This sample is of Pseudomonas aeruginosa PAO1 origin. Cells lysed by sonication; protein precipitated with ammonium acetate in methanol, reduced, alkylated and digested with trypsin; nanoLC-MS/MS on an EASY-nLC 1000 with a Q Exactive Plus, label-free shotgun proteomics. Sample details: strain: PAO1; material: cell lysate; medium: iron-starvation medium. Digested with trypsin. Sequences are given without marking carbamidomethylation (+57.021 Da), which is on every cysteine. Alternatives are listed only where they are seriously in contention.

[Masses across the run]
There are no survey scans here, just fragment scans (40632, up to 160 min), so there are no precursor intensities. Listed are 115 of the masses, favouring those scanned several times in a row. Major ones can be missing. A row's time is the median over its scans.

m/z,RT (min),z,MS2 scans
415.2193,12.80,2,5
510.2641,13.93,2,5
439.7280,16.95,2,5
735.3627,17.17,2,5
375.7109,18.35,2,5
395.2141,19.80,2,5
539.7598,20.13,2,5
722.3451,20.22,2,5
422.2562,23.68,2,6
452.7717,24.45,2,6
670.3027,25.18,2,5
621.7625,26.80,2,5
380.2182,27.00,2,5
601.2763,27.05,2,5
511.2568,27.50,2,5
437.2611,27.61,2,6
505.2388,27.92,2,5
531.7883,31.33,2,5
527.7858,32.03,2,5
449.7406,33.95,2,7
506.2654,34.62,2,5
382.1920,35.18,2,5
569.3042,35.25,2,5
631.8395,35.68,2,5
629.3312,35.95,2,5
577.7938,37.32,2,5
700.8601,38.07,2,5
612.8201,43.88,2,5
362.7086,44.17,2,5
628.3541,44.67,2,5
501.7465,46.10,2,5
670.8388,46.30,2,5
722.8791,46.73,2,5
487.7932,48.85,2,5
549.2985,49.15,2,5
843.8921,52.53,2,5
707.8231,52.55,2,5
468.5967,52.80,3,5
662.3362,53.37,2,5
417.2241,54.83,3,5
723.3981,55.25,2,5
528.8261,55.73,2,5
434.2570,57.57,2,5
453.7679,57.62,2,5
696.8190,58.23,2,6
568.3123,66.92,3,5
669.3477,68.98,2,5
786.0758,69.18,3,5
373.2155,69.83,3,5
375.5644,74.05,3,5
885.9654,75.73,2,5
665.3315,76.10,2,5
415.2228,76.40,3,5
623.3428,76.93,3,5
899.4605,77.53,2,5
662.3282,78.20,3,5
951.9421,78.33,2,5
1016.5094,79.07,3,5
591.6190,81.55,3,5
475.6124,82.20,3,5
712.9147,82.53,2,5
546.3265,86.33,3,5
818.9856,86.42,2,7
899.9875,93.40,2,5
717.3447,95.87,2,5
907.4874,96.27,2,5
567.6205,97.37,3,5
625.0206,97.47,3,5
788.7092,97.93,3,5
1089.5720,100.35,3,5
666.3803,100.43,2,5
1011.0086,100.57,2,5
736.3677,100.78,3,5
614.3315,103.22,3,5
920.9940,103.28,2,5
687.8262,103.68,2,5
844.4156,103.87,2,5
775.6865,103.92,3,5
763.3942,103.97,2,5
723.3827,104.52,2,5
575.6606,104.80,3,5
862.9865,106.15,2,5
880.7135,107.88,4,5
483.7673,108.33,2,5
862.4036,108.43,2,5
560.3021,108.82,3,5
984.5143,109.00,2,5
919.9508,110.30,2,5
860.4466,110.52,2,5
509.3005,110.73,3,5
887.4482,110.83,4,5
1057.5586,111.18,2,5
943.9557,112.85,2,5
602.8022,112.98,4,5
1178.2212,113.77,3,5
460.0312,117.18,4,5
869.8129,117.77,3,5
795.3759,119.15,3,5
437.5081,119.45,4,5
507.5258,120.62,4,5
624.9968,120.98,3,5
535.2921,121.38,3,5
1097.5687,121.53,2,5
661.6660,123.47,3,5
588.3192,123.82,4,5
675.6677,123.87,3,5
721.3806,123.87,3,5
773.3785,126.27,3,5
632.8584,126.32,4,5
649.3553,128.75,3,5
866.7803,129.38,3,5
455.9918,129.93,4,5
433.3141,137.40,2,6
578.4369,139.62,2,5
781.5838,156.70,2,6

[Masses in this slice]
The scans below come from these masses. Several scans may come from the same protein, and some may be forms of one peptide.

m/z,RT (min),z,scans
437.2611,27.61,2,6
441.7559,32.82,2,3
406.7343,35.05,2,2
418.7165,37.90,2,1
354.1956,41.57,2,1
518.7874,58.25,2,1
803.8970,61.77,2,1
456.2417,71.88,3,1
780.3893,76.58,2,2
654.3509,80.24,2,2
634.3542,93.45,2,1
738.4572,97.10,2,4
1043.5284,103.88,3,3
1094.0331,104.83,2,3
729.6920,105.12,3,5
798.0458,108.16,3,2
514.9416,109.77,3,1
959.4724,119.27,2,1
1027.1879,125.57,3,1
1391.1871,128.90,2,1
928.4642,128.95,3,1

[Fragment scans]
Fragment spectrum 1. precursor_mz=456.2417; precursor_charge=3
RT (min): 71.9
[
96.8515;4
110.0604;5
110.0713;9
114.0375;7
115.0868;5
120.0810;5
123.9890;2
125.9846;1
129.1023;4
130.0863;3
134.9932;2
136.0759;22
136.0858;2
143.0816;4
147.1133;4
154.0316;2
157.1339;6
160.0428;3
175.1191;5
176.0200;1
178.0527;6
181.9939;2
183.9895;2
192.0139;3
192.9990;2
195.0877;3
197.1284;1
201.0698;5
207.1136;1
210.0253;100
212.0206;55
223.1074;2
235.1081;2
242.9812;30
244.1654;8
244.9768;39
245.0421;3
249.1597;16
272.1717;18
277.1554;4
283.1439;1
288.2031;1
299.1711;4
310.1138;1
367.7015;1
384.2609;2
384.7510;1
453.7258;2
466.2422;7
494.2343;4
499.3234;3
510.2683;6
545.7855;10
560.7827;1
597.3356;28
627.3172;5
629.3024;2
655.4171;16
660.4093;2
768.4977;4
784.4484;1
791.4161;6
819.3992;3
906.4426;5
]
Candidates, best first:
* IYAIDGHPVEPR (confidence 99%)
Peak annotations: 110.07 imm. H, 136.08 imm. Y, 175.12 y1, 249.16 a2, 272.17 y2, 277.16 b2, 299.17 y5 2+, 310.11 internal DGH, 367.70 y6 2+, 453.73 y8 2+, 510.27 y9 2+, 545.79 y10 2+, 597.34 y5, 627.32 y11 2+, 791.42 y7, 906.44 y8

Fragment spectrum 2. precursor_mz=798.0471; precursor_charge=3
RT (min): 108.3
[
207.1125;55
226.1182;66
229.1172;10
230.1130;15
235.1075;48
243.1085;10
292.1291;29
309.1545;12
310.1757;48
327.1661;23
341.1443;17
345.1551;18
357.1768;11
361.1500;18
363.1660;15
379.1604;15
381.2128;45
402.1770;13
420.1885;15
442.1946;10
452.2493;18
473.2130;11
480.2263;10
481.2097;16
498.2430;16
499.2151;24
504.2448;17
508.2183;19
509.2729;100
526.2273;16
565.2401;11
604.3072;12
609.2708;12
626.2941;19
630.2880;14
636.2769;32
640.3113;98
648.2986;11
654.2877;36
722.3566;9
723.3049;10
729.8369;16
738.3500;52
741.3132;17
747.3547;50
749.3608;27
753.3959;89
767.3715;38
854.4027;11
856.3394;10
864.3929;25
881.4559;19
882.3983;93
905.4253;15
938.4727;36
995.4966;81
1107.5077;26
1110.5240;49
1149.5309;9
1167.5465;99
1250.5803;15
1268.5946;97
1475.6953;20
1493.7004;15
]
Candidates, best first:
* ETRTYFTGGPGTTNGVWDGTFK (confidence 55%)
Peak annotations: 357.18 internal PGTT, 363.17 internal FTGG, 452.25 y4, 626.29 b12-NH3 2+, 738.35 y15-H2O 2+, 747.35 y15 2+, 882.40 b7-NH3, 1107.51 y10-NH3, 1110.52 b10, 1149.53 b11-H2O, 1167.55 b11, 1250.58 b12-H2O, 1268.59 b12, 1475.70 y15-H2O, 1493.70 y15

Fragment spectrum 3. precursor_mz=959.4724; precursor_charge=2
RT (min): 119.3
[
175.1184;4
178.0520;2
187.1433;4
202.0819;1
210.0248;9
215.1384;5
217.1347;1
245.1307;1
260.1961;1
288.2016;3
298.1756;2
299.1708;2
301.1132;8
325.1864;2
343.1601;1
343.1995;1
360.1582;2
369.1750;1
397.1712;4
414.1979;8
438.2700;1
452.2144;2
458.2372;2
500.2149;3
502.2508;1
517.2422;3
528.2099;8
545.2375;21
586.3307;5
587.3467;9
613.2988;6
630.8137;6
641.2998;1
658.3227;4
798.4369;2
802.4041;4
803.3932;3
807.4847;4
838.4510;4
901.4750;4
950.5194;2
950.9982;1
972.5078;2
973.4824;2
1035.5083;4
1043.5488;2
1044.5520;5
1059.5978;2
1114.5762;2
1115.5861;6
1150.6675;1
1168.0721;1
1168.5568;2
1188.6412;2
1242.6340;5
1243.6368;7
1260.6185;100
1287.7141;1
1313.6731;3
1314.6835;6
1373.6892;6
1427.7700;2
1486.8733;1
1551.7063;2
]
Candidates, best first:
* MLDNAIPQGFEDAVELR (confidence 99%)
Peak annotations: 175.12 y1, 217.13 a2, 245.13 b2, 288.20 y2, 299.17 internal NAI, 301.11 internal DNA, 343.16 internal LDN, 360.16 b3, 414.20 internal LDNA, 517.24 a5, 528.21 b5-NH3, 545.24 b5, 587.35 y5, 630.81 y11 2+, 641.30 b6-NH3, 658.32 b6, 1035.51 y9, 1260.62 y11

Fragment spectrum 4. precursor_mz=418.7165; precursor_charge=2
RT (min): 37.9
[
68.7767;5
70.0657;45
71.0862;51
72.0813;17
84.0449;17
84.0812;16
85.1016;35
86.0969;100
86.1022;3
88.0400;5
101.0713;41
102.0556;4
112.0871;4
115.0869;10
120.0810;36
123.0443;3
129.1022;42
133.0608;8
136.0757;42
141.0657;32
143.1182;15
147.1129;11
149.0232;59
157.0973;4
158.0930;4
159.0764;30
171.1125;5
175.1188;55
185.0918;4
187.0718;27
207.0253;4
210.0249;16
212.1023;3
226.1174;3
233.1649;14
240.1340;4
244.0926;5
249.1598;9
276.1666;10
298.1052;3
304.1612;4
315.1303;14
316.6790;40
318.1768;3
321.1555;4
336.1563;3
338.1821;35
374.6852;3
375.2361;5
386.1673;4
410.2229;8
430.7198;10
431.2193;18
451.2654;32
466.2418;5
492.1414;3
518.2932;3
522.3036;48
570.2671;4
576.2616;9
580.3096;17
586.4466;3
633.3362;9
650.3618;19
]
Candidates, best first:
* ADQALYR (confidence 99%)
Peak annotations: 84.04 imm. Q-NH3, 86.10 imm. L/I, 88.04 imm. D, 101.07 imm. Q, 112.09 imm. R-NH3, 136.08 imm. Y, 158.09 y1-NH3, 159.08 a2, 175.12 y1, 187.07 b2, 298.11 b3-NH3, 315.13 b3, 321.16 y2-NH3, 338.18 y2, 374.69 y6-NH3 2+, 386.17 b4, 451.27 y3, 522.30 y4, 633.34 y5-NH3, 650.36 y5

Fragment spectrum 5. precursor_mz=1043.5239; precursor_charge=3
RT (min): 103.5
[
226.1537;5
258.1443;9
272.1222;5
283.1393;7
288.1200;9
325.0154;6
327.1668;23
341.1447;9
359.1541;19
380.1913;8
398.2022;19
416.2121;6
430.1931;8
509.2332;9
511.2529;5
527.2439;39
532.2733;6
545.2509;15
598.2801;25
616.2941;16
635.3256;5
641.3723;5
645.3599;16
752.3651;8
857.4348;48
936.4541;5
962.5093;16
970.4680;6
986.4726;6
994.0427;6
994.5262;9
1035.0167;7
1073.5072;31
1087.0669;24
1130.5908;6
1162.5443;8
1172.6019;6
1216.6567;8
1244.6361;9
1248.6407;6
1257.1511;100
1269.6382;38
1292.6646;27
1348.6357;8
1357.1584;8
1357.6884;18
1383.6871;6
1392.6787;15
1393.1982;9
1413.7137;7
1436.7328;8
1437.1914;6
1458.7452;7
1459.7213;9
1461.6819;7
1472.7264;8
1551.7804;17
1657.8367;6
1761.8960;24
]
Candidates, best first:
* SVASAEAPAGDWPKPLPANPVSEPDLANAEK (confidence 99%)
Peak annotations: 226.15 internal PK, 258.14 b3, 272.12 internal AEA, 283.14 internal PAN, 288.12 internal SAE, 327.17 b4-H2O, 341.14 internal PAGD, 359.15 internal ASAE, 380.19 internal PANP, 398.20 b5-H2O, 416.21 b5, 511.25 internal PDLAN, 527.24 b6-H2O, 532.27 y5, 545.25 b6, 598.28 b7-H2O, 616.29 b7, 635.33 y12 2+, 645.36 y6, 857.43 y8, 970.47 b20-NH3 2+, 986.47 y9, 994.04 y19 2+, 1073.51 y10, 1087.07 y20 2+, 1172.60 y11, 1248.64 y24-NH3 2+, 1257.15 y24 2+, 1269.64 y12, 1292.66 y25 2+, 1357.16 y26 2+, 1383.69 y13, 1392.68 y27 2+, 1551.78 y15, 1657.84 b17-NH3, 1761.90 y17

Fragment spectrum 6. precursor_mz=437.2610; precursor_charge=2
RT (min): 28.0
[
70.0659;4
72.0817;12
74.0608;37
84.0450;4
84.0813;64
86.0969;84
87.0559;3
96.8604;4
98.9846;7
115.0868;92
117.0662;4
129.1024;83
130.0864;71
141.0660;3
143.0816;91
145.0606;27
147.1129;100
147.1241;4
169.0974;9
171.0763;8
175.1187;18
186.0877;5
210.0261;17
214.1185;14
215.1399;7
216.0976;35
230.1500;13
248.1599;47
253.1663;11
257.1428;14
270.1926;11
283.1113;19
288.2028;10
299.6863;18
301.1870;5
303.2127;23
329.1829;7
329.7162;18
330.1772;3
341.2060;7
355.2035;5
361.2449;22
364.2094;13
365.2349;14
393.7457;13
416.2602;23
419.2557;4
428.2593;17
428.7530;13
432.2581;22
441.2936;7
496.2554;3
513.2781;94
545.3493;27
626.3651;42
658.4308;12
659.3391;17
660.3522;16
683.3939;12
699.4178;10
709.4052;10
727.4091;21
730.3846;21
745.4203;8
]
Candidates, best first:
* LRQDLTK (confidence 85%)
Peak annotations: 74.06 imm. T, 84.05 imm. Q-NH3, 84.08 imm. K-NH3, 86.10 imm. L/I, 129.10 y1-H2O, 130.09 y1-NH3, 147.11 y1, 215.14 internal LT, 230.15 y2-H2O, 248.16 y2, 253.17 b2-NH3, 257.14 b4 2+, 270.19 b2, 355.20 b6-H2O 2+, 361.24 y3, 364.21 b6 2+, 428.26 parent-H2O 2+, 428.75 parent-NH3 2+, 496.26 b4-NH3, 513.28 b4, 626.37 b5, 699.42 a6, 709.41 b6-H2O, 727.41 b6

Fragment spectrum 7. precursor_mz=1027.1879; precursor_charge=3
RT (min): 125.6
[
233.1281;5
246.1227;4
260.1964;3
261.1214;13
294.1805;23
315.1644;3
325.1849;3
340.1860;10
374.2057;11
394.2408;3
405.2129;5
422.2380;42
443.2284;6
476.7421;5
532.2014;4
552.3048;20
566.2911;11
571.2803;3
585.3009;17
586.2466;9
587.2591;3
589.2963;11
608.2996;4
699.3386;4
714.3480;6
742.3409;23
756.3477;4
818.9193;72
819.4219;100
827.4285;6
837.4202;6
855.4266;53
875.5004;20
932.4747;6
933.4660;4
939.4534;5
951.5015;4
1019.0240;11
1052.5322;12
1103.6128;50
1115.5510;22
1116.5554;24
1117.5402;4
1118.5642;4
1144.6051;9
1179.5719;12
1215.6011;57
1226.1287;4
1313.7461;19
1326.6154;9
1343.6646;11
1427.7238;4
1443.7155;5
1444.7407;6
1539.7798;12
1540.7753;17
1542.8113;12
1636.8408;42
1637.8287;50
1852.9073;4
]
Candidates, best first:
* LPIEMDGVPYISQPPVQPGESFIYQFK (confidence 99%)
Peak annotations: 233.13 internal PY-CO, 261.12 internal PY, 294.18 y2, 325.18 internal PVQ, 340.19 internal PIE, 374.21 internal PYI, 405.21 y3-NH3, 422.24 y3, 566.29 b5-H2O, 585.30 y4, 589.30 internal PYISQ, 608.30 y10 2+, 699.34 b6, 756.35 b7, 818.92 y14 2+, 819.42 y14 2+ 13C, 827.43 a8, 837.42 b8-H2O, 855.43 b8, 932.47 y7, 1115.55 b10, 1116.56 b10 13C, 1118.56 y9, 1215.60 y10, 1326.62 y11-NH3, 1343.66 y11, 1443.72 b13, 1539.78 y13, 1540.78 b14, 1636.84 y14, 1637.83 b15

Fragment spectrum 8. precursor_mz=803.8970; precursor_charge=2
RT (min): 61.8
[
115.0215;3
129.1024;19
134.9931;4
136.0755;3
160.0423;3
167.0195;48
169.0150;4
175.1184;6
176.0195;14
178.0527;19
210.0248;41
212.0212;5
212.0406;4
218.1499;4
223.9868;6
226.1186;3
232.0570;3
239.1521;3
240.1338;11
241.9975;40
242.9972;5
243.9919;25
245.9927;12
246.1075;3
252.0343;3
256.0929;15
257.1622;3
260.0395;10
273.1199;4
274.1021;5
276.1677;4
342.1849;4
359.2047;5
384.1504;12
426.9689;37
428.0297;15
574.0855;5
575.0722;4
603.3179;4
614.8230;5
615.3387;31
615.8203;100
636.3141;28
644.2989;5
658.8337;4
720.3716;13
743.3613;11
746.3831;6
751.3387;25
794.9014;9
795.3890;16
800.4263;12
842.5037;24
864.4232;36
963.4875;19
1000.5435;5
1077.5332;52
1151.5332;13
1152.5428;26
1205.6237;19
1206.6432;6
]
Candidates, best first:
* DGTQKNVIDTMQTR (confidence 99%)
Peak annotations: 175.12 y1, 246.11 a3, 256.09 b3-H2O, 274.10 b3, 276.17 y2, 384.15 b4-H2O, 603.32 y10 2+, 636.31 y5, 644.30 b6, 658.83 y11-NH3 2+, 743.36 b7, 746.38 y13 2+, 751.34 y6, 794.90 parent-H2O 2+, 795.39 parent-NH3 2+, 864.42 y7, 963.49 y8, 1077.53 y9, 1205.62 y10

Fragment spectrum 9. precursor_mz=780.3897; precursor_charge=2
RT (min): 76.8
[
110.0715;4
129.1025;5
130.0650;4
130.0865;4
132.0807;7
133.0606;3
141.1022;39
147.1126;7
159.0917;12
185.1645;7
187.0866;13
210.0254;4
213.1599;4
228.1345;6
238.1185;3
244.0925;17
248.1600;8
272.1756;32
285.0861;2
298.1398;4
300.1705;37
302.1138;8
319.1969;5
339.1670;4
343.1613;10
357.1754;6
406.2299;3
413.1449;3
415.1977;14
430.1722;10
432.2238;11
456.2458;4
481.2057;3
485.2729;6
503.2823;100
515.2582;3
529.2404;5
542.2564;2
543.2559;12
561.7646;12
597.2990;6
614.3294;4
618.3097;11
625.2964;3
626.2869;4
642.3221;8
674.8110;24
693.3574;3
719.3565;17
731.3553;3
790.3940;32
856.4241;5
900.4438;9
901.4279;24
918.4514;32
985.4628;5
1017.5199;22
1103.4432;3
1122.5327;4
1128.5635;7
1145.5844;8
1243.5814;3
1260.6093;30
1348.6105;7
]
Candidates, best first:
* WQFRPGELNQER (confidence 45%)
Peak annotations: 159.09 imm. W, 415.20 y3-NH3, 432.22 y3, 529.24 y4-NH3, 618.31 b4, 642.32 y5-NH3, 901.43 b7, 1128.56 b9
Probably co-isolated: VLPEHEYFGDQVK (2+), giving 147.11 y1, 213.16 b2, 693.36 y6, 856.42 y7, 985.46 y8, 1348.61 y11

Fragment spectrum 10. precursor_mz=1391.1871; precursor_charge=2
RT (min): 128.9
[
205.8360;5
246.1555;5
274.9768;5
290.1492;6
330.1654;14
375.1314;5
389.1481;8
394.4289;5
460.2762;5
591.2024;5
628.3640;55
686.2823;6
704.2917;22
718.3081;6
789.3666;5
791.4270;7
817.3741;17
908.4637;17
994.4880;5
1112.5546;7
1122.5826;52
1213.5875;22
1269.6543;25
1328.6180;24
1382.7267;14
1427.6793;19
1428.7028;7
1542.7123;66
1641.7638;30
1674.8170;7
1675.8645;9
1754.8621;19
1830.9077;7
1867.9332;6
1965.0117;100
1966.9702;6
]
Candidates, best first:
* ITDVCDLPLLVDVDTGFGSSAFNVAR (confidence 99%)
Peak annotations: 246.16 y2, 330.17 b3, 375.13 internal DVC, 389.15 internal CDL, 686.28 b6-H2O, 704.29 b6, 817.37 b7, 908.46 y9, 1112.55 y11, 1122.58 b10-H2O, 1213.59 y12, 1328.62 y13, 1427.68 y14, 1542.71 y15, 1641.76 y16, 1754.86 y17, 1867.93 y18, 1965.01 y19

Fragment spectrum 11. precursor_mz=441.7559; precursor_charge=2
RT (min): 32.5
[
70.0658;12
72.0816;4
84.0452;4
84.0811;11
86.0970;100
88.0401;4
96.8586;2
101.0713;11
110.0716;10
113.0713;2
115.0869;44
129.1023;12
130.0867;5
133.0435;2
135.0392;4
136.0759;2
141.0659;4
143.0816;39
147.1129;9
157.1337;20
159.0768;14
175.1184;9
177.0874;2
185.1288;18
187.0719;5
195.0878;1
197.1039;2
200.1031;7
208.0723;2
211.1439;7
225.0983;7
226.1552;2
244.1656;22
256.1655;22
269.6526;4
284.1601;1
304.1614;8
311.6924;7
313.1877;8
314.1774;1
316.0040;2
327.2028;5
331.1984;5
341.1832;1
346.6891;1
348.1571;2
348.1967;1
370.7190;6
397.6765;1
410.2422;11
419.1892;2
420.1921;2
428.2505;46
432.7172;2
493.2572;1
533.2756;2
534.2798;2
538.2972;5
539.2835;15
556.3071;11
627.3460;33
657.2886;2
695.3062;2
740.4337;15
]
Candidates, best first:
* AALAQPSPK (confidence 99%)
Peak annotations: 70.07 imm. P, 84.05 imm. Q-NH3, 84.08 imm. K-NH3, 86.10 imm. L/I, 101.07 imm. Q, 115.09 a2, 129.10 y1-H2O, 130.09 y1-NH3, 143.08 b2, 147.11 y1, 157.13 internal AL-CO, 185.13 internal AL, 200.10 internal AQ, 226.16 y2-H2O, 244.17 y2, 256.17 b3, 269.65 y5-H2O 2+, 313.19 y3-H2O, 314.18 y6 2+, 327.20 b4, 331.20 y3, 370.72 y7 2+, 410.24 y4-H2O, 428.25 y4, 538.30 y5-H2O, 539.28 y5-NH3, 556.31 y5, 627.35 y6, 740.43 y7

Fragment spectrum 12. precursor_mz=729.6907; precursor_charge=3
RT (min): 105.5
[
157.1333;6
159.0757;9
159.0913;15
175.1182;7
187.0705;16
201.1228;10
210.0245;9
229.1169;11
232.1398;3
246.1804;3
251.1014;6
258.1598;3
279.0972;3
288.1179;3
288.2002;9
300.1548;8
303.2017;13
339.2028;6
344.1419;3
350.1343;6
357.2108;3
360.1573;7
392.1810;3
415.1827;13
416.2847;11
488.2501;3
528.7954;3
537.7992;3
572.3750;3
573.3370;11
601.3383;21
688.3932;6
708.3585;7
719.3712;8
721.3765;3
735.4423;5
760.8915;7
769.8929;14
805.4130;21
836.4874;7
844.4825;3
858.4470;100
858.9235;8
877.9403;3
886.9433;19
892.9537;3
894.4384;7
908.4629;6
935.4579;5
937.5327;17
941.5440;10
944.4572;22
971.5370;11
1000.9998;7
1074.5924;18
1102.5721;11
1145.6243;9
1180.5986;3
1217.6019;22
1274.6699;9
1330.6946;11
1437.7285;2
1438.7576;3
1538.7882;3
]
Candidates, best first:
* ADIDYATYEAHTTYGVIGVK (confidence 99%)
Peak annotations: 159.08 a2, 187.07 b2, 201.12 internal DI-CO, 229.12 internal DI, 246.18 y2, 251.10 internal DY-CO, 279.10 internal DY, 300.15 b3, 303.20 y3, 344.14 internal DID, 350.13 internal DYA, 392.18 internal IDY, 415.18 b4, 416.28 y4, 528.80 y10-H2O 2+, 537.80 y10 2+, 572.38 y6, 719.37 y13 2+, 735.44 y7, 760.89 y14-H2O 2+, 769.89 y14 2+, 805.41 y15 2+, 836.49 y8, 877.94 y16-H2O 2+, 886.94 y16 2+, 935.46 y17-H2O 2+, 937.53 y9, 944.46 y17 2+, 1001.00 y18 2+, 1074.59 y10, 1145.62 y11, 1274.67 y12, 1437.73 y13, 1538.79 y14

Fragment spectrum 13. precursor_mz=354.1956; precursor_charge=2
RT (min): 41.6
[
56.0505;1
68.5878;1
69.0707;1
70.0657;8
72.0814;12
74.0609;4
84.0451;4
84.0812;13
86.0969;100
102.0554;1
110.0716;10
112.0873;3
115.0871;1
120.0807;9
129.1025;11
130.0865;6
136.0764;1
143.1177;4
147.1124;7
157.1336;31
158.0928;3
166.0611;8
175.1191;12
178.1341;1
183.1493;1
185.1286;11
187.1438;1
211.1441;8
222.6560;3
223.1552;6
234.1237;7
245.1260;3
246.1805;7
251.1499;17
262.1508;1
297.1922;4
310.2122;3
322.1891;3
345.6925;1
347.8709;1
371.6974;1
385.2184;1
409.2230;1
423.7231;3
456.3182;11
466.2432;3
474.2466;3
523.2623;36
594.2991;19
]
Candidates, best first:
* LAGGFSR (confidence 99%)
Peak annotations: 86.10 imm. L/I, 112.09 imm. R-NH3, 120.08 imm. F, 157.13 a2, 158.09 y1-NH3, 175.12 y1, 185.13 b2, 245.13 y2-NH3, 262.15 y2, 409.22 y3, 466.24 y4, 523.26 y5, 594.30 y6

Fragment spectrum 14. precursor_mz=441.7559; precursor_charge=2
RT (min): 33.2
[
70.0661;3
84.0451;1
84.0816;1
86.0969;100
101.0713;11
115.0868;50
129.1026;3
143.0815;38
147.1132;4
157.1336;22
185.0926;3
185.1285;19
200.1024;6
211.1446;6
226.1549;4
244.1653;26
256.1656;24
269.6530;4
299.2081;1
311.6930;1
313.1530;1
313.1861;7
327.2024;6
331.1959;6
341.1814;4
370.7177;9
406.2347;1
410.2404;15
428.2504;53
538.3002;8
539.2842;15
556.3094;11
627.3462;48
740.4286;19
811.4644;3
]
Same precursor as scan 11. Recurring here: scan 11's y1, y2, y3, y4, y5, y6, y7 and y7 2+.
Candidates, best first:
* AALAQPSPK (confidence 99%)
Peak annotations: 70.07 imm. P, 84.05 imm. Q-NH3, 84.08 imm. K-NH3, 86.10 imm. L/I, 101.07 imm. Q, 115.09 a2, 129.10 y1-H2O, 143.08 b2, 147.11 y1, 157.13 internal AL-CO, 185.09 internal PS, 185.13 internal AL, 200.10 internal AQ, 226.15 y2-H2O, 244.17 y2, 256.17 b3, 269.65 y5-H2O 2+, 299.21 a4, 313.15 internal QPS, 313.19 y3-H2O, 327.20 b4, 331.20 y3, 370.72 y7 2+, 406.23 y8 2+, 410.24 y4-H2O, 428.25 y4, 538.30 y5-H2O, 539.28 y5-NH3, 556.31 y5, 627.35 y6, 740.43 y7, 811.46 y8

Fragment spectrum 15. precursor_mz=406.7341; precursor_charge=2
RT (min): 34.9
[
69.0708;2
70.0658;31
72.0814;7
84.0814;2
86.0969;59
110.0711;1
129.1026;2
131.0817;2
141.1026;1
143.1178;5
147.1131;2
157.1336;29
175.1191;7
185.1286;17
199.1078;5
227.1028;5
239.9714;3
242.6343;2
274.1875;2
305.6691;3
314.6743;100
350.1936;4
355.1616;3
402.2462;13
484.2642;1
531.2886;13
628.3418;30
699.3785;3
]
Candidates, best first:
* IAPEQVR (confidence 99%)
Peak annotations: 70.07 imm. P, 72.08 imm. V, 86.10 imm. L/I, 157.13 a2, 175.12 y1, 185.13 b2, 199.11 internal PE-CO, 227.10 internal PE, 274.19 y2, 305.67 y5-H2O 2+, 314.67 y5 2+, 350.19 y6 2+, 355.16 internal PEQ, 402.25 y3, 531.29 y4, 628.34 y5, 699.38 y6

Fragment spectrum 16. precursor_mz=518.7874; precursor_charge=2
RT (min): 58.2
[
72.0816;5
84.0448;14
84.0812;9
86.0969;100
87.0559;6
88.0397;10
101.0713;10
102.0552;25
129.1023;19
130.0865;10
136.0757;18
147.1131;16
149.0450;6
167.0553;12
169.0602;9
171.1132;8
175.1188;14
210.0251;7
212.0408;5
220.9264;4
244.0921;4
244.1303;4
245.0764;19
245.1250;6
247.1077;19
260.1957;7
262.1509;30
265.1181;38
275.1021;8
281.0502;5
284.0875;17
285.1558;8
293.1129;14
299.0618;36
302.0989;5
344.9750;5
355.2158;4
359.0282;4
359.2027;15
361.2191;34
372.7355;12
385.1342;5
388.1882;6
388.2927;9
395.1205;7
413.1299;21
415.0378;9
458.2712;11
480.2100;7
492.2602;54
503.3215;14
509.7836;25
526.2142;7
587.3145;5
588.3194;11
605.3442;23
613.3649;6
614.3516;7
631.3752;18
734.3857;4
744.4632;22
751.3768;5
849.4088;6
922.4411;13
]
Candidates, best first:
* EYLQDKLK (confidence 99%)
Peak annotations: 84.04 imm. E-H2O, 84.08 imm. K-NH3, 86.10 imm. L/I, 88.04 imm. D, 101.07 imm. Q, 102.06 a1, 129.10 y1-H2O, 130.09 y1-NH3, 136.08 imm. Y, 147.11 y1, 260.20 y2, 265.12 a2, 275.10 b2-H2O, 293.11 b2, 372.74 y6 2+, 388.19 b3-H2O, 388.29 y3, 503.32 y4, 509.78 parent-H2O 2+, 613.36 y5-H2O, 614.35 y5-NH3, 631.38 y5, 744.46 y6
Probably co-isolated: IGNYEVPSR (2+), giving 171.11 b2, 175.12 y1, 262.15 y2, 285.16 b3, 359.20 y3, 458.27 y4, 587.31 y5

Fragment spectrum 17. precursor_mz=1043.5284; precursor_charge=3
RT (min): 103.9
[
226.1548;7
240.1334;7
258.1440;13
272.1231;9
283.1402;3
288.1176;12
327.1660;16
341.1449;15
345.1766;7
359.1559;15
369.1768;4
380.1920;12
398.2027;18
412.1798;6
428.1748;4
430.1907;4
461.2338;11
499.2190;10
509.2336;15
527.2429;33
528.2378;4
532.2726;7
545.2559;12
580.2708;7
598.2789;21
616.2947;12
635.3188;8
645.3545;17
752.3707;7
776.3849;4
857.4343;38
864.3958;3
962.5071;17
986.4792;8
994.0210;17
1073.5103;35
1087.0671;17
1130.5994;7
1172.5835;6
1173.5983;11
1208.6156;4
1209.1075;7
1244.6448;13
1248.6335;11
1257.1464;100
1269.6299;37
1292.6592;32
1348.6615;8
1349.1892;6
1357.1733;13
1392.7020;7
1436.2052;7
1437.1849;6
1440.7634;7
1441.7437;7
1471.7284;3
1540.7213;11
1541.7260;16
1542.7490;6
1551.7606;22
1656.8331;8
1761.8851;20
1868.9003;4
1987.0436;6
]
Same precursor as scan 5 and at about the same time. Recurring here: that scan's y15, y17, y19 2+, y20 2+, y24 2+, y25 2+, y26 2+ and y27 2+.
Candidates, best first:
* SVASAEAPAGDWPKPLPANPVSEPDLANAEK (confidence 99%)
Peak annotations: 226.15 internal PK, 240.13 b3-H2O, 258.14 b3, 272.12 internal AEA, 283.14 internal PAN, 288.12 internal SAE, 327.17 b4-H2O, 341.14 internal PAGD, 345.18 b4, 359.16 internal ASAE, 369.18 internal AEAP, 380.19 internal PANP, 398.20 b5-H2O, 461.23 y4, 527.24 b6-H2O, 532.27 y5, 545.26 b6, 598.28 b7-H2O, 616.29 b7, 635.32 y12 2+, 645.35 y6, 776.38 y15 2+, 857.43 y8, 986.48 y9, 994.02 y19 2+, 1073.51 y10, 1087.07 y20 2+, 1172.58 y11, 1208.62 y23 2+, 1209.11 y23 2+ 13C, 1248.63 y24-NH3 2+, 1257.15 y24 2+, 1269.63 y12, 1292.66 y25 2+, 1348.66 y26-NH3 2+, 1357.17 y26 2+, 1392.70 y27 2+, 1436.21 y28 2+, 1471.73 y29 2+, 1551.76 y15, 1656.83 b17-H2O, 1761.89 y17, 1987.04 y19

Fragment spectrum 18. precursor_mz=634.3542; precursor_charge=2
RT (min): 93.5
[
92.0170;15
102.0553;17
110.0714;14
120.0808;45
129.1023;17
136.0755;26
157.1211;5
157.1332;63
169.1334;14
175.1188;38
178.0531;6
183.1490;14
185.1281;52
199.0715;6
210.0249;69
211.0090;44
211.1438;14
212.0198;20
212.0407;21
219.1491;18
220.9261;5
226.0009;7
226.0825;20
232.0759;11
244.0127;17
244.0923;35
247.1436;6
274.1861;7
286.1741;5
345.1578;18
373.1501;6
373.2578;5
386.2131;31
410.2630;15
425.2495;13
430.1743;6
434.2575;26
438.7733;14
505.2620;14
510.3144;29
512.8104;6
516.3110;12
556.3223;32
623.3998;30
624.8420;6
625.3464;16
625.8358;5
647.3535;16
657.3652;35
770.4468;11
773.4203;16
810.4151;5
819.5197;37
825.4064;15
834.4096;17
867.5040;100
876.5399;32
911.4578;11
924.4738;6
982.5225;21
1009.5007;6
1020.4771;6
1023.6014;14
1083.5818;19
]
Candidates, best first:
* ALTDPLTGLPNR (confidence 99%)
Peak annotations: 157.13 a2, 175.12 y1, 185.13 b2, 286.17 b3, 386.21 y3, 425.25 y8-H2O 2+, 434.26 y8 2+, 556.32 y5, 625.35 parent-H2O 2+, 625.84 parent-NH3 2+, 657.37 y6, 770.45 y7, 867.50 y8, 982.52 y9, 1083.58 y10
Probably co-isolated: ENFGPVLHVVR (2+), giving 244.09 b2, 274.19 y2, 373.26 y3, 510.31 y4, 623.40 y5, 819.52 y7, 876.54 y8, 1023.60 y9

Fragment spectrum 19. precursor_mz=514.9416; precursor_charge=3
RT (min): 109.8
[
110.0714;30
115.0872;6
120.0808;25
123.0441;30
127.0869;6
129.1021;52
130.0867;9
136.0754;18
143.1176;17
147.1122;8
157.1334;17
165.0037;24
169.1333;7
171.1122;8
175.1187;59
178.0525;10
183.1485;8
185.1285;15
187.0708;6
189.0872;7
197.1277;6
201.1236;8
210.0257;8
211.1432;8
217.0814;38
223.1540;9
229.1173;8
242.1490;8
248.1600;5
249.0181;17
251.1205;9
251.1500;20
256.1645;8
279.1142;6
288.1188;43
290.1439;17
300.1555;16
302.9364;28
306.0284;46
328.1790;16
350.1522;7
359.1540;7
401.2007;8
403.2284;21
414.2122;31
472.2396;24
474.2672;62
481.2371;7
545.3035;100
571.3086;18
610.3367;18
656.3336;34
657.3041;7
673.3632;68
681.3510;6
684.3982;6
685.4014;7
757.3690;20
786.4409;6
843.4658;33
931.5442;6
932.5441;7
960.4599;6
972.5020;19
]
Candidates, best first:
* TDALAVEGLQAAIDR (confidence 99%)
Peak annotations: 143.12 internal AV-CO, 157.13 internal AL-CO, 171.11 internal AV, 175.12 y1, 185.13 internal AL, 187.07 internal DA, 189.09 a2, 201.12 internal VE-CO, 217.08 b2, 229.12 internal VE, 242.15 internal LQ, 256.16 internal ALA, 288.12 b3, 290.14 y2, 300.16 internal DAL, 328.18 y6-H2O 2+, 401.20 b4, 403.23 y3, 472.24 b5, 474.27 y4, 545.30 y5, 571.31 b6, 656.33 y6-NH3, 673.36 y6, 757.37 b8, 786.44 y7, 843.47 y8, 972.50 y9

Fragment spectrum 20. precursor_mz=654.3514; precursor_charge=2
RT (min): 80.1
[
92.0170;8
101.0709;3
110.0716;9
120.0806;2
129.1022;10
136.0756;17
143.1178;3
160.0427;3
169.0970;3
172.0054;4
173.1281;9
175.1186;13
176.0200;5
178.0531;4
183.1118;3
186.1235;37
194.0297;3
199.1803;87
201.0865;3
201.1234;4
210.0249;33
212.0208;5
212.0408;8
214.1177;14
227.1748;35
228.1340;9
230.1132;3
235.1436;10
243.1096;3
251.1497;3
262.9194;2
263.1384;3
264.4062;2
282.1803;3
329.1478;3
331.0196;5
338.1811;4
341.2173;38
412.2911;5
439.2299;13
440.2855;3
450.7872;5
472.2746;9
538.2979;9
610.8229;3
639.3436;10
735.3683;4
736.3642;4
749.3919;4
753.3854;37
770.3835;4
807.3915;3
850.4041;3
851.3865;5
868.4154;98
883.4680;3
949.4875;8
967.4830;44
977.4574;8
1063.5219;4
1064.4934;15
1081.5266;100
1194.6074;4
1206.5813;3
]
Candidates, best first:
* LLNVDNTVTYR (confidence 99%)
Peak annotations: 136.08 imm. Y, 173.13 internal TV-CO, 175.12 y1, 183.11 internal TV-H2O, 186.12 internal NV-CO, 199.18 a2, 201.12 internal TV, 214.12 internal NV, 227.17 b2, 228.13 internal LN, 338.18 y2, 341.22 b3, 412.29 a4, 439.23 y3, 440.29 b4, 538.30 y4, 639.34 y5, 736.36 y6-NH3, 753.39 y6, 850.40 y7-H2O, 851.39 y7-NH3, 868.42 y7, 967.48 y8, 1063.52 y9-H2O, 1064.49 y9-NH3, 1081.53 y9, 1194.61 y10

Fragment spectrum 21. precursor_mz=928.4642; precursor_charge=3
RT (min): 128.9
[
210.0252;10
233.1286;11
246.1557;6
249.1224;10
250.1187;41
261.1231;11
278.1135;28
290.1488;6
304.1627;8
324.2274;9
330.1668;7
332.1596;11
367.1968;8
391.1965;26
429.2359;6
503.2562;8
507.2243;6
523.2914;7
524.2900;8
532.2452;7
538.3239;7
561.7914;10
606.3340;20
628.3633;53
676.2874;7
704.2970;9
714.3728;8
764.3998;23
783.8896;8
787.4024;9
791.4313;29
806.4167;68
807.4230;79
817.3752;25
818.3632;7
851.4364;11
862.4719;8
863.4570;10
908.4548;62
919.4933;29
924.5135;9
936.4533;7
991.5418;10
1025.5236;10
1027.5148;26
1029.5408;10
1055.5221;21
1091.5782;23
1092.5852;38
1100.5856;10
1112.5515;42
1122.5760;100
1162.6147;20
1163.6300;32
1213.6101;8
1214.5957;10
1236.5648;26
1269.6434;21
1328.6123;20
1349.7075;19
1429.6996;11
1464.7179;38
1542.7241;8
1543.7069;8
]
Candidates, best first:
* ITDVCDLPLLVDVDTGFGSSAFNVAR with an M+2 precursor (confidence 99%)
Peak annotations: 246.16 y2, 324.23 internal LPL, 330.17 b3, 429.24 b4, 538.32 internal PLLVD, 606.33 y5, 704.30 b6, 764.40 y7, 817.38 b7, 851.44 y8, 908.45 y9, 1027.51 b9, 1055.52 y10, 1112.55 y11, 1122.58 b10-H2O, 1213.61 y12, 1328.61 y13, 1542.72 y15

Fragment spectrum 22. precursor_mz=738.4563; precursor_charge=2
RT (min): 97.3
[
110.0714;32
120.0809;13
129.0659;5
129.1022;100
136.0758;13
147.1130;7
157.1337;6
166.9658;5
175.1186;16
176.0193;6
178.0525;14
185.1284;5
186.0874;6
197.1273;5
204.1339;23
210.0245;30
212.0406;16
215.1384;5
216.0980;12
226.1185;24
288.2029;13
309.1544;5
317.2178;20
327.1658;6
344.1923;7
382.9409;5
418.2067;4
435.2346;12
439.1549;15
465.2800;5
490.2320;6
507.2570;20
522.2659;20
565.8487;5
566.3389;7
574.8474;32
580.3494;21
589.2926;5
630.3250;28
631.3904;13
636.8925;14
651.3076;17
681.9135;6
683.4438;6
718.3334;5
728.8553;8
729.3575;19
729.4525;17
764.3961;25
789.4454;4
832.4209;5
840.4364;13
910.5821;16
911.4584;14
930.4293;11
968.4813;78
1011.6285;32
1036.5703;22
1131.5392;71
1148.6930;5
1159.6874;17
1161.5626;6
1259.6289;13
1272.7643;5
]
Candidates, best first:
* ITIHTARPGIVIGK (confidence 99%)
Peak annotations: 110.07 imm. H, 129.10 y1-H2O, 147.11 y1, 197.13 b2-H2O, 204.13 y2, 215.14 b2, 317.22 y3, 465.28 b4, 574.85 y11 2+, 580.35 b11 2+, 631.39 y12 2+, 636.89 b12 2+, 681.91 y13 2+, 683.44 y7, 729.45 parent-H2O 2+, 910.58 y9, 1011.63 y10, 1148.69 y11, 1159.69 b11
Probably co-isolated: TNKYGFLESPYR (2+), giving 175.12 y1, 216.10 b2, 344.19 b3, 435.23 y3, 507.26 b4, 522.27 y4, 651.31 y5, 764.40 y6, 911.46 y7, 968.48 y8, 1131.54 y9

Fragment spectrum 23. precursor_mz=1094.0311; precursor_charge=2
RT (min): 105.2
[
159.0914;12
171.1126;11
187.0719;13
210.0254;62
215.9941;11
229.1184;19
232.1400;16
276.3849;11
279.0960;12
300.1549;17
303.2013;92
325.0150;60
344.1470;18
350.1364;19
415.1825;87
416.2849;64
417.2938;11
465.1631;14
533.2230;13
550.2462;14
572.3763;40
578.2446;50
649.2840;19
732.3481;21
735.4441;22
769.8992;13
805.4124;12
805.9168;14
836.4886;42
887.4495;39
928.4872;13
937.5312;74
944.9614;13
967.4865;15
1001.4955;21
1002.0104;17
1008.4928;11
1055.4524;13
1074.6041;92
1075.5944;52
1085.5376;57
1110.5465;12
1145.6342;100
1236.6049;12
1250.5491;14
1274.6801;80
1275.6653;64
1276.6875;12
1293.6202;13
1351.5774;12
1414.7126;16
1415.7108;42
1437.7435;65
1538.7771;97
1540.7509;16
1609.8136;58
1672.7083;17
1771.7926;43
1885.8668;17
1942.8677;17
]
Same neutral mass as scan 12, at another charge and at about the same time. Recurring here: that scan's y9, y10, y11, y12, y13, y14, y14 2+ and y15 2+.
Candidates, best first:
* ADIDYATYEAHTTYGVIGVK (confidence 99%)
Peak annotations: 171.11 internal IG, 187.07 b2, 229.12 internal DI, 279.10 internal DY, 300.15 b3, 303.20 y3, 344.15 internal DID, 350.14 internal DYA, 415.18 b4, 416.28 y4, 572.38 y6, 578.24 b5, 649.28 b6, 735.44 y7, 769.90 y14 2+, 805.41 y15 2+, 805.92 y15 2+ 13C, 836.49 y8, 937.53 y9, 1074.60 y10, 1085.54 parent-NH3 2+, 1145.63 y11, 1250.55 b11, 1274.68 y12, 1351.58 b12, 1437.74 y13, 1538.78 y14, 1609.81 y15, 1672.71 b15, 1771.79 b16

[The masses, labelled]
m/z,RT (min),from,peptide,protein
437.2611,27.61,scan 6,LRQDLTK,rpsC
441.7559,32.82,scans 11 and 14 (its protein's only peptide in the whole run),AALAQPSPK,Uncharacterized protein (A0A2C9WX51) (rests on one peptide)
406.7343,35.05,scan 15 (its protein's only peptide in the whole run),IAPEQVR,glpE (rests on one peptide)
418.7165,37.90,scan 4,ADQALYR,dgcP
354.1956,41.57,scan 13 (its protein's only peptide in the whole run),LAGGFSR,metN2 (rests on one peptide)
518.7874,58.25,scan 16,EYLQDKLK,rpsC
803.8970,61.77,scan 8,DGTQKNVIDTMQTR,prpB
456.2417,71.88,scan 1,IYAIDGHPVEPR,Probable metallo-oxidoreductase (Q9HXM7)
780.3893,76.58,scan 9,WQFRPGELNQER (only a guess),"Host specificity protein (A0A6B1Y2D4), if the peptide is right"
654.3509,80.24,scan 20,LLNVDNTVTYR,Probable metallo-oxidoreductase (Q9HXM7)
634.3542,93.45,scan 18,ALTDPLTGLPNR,dgcP
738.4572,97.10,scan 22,ITIHTARPGIVIGK,rpsC
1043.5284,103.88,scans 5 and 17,SVASAEAPAGDWPKPLPANPVSEPDLANAEK,Probable metallo-oxidoreductase (Q9HXM7)
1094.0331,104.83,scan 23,ADIDYATYEAHTTYGVIGVK,rpsC
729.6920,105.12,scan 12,ADIDYATYEAHTTYGVIGVK,rpsC
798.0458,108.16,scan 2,ETRTYFTGGPGTTNGVWDGTFK (uncertain),"Host specificity protein (A0A6B1Y2D4), if the peptide is right"
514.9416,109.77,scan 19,TDALAVEGLQAAIDR,prpB
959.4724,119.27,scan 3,MLDNAIPQGFEDAVELR,phzB2
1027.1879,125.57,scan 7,LPIEMDGVPYISQPPVQPGESFIYQFK,Probable metallo-oxidoreductase (Q9HXM7)
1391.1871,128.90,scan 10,ITDVCDLPLLVDVDTGFGSSAFNVAR,prpB
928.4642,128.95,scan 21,ITDVCDLPLLVDVDTGFGSSAFNVAR with an M+2 precursor,prpB

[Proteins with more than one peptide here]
- Scans 1, 5, 7, 17 and 20: 4 peptides of Probable metallo-oxidoreductase (PA3768, Q9HXM7). These scans cover residues 100-126, 223-233, 243-254 and 295-325 of its 463 residues.
- Scans 4 and 18: 2 peptides of Diguanylate cyclase DgcP (dgcP, Q9HT84). These scans cover residues 511-522 and 653-659 of its 671 residues.
- Scans 6, 12, 16, 22 and 23: 4 peptides of Small ribosomal subunit protein uS3 (rpsC, Q9HWE1). These scans cover residues 41-48, 66-79, 87-93 and 180-199 of its 228 residues.
- Scans 8, 10, 19 and 21: 3 peptides of 2-methylisocitrate lyase (prpB, Q9I5E2). These scans cover residues 76-101, 161-175 and 259-272 of its 298 residues.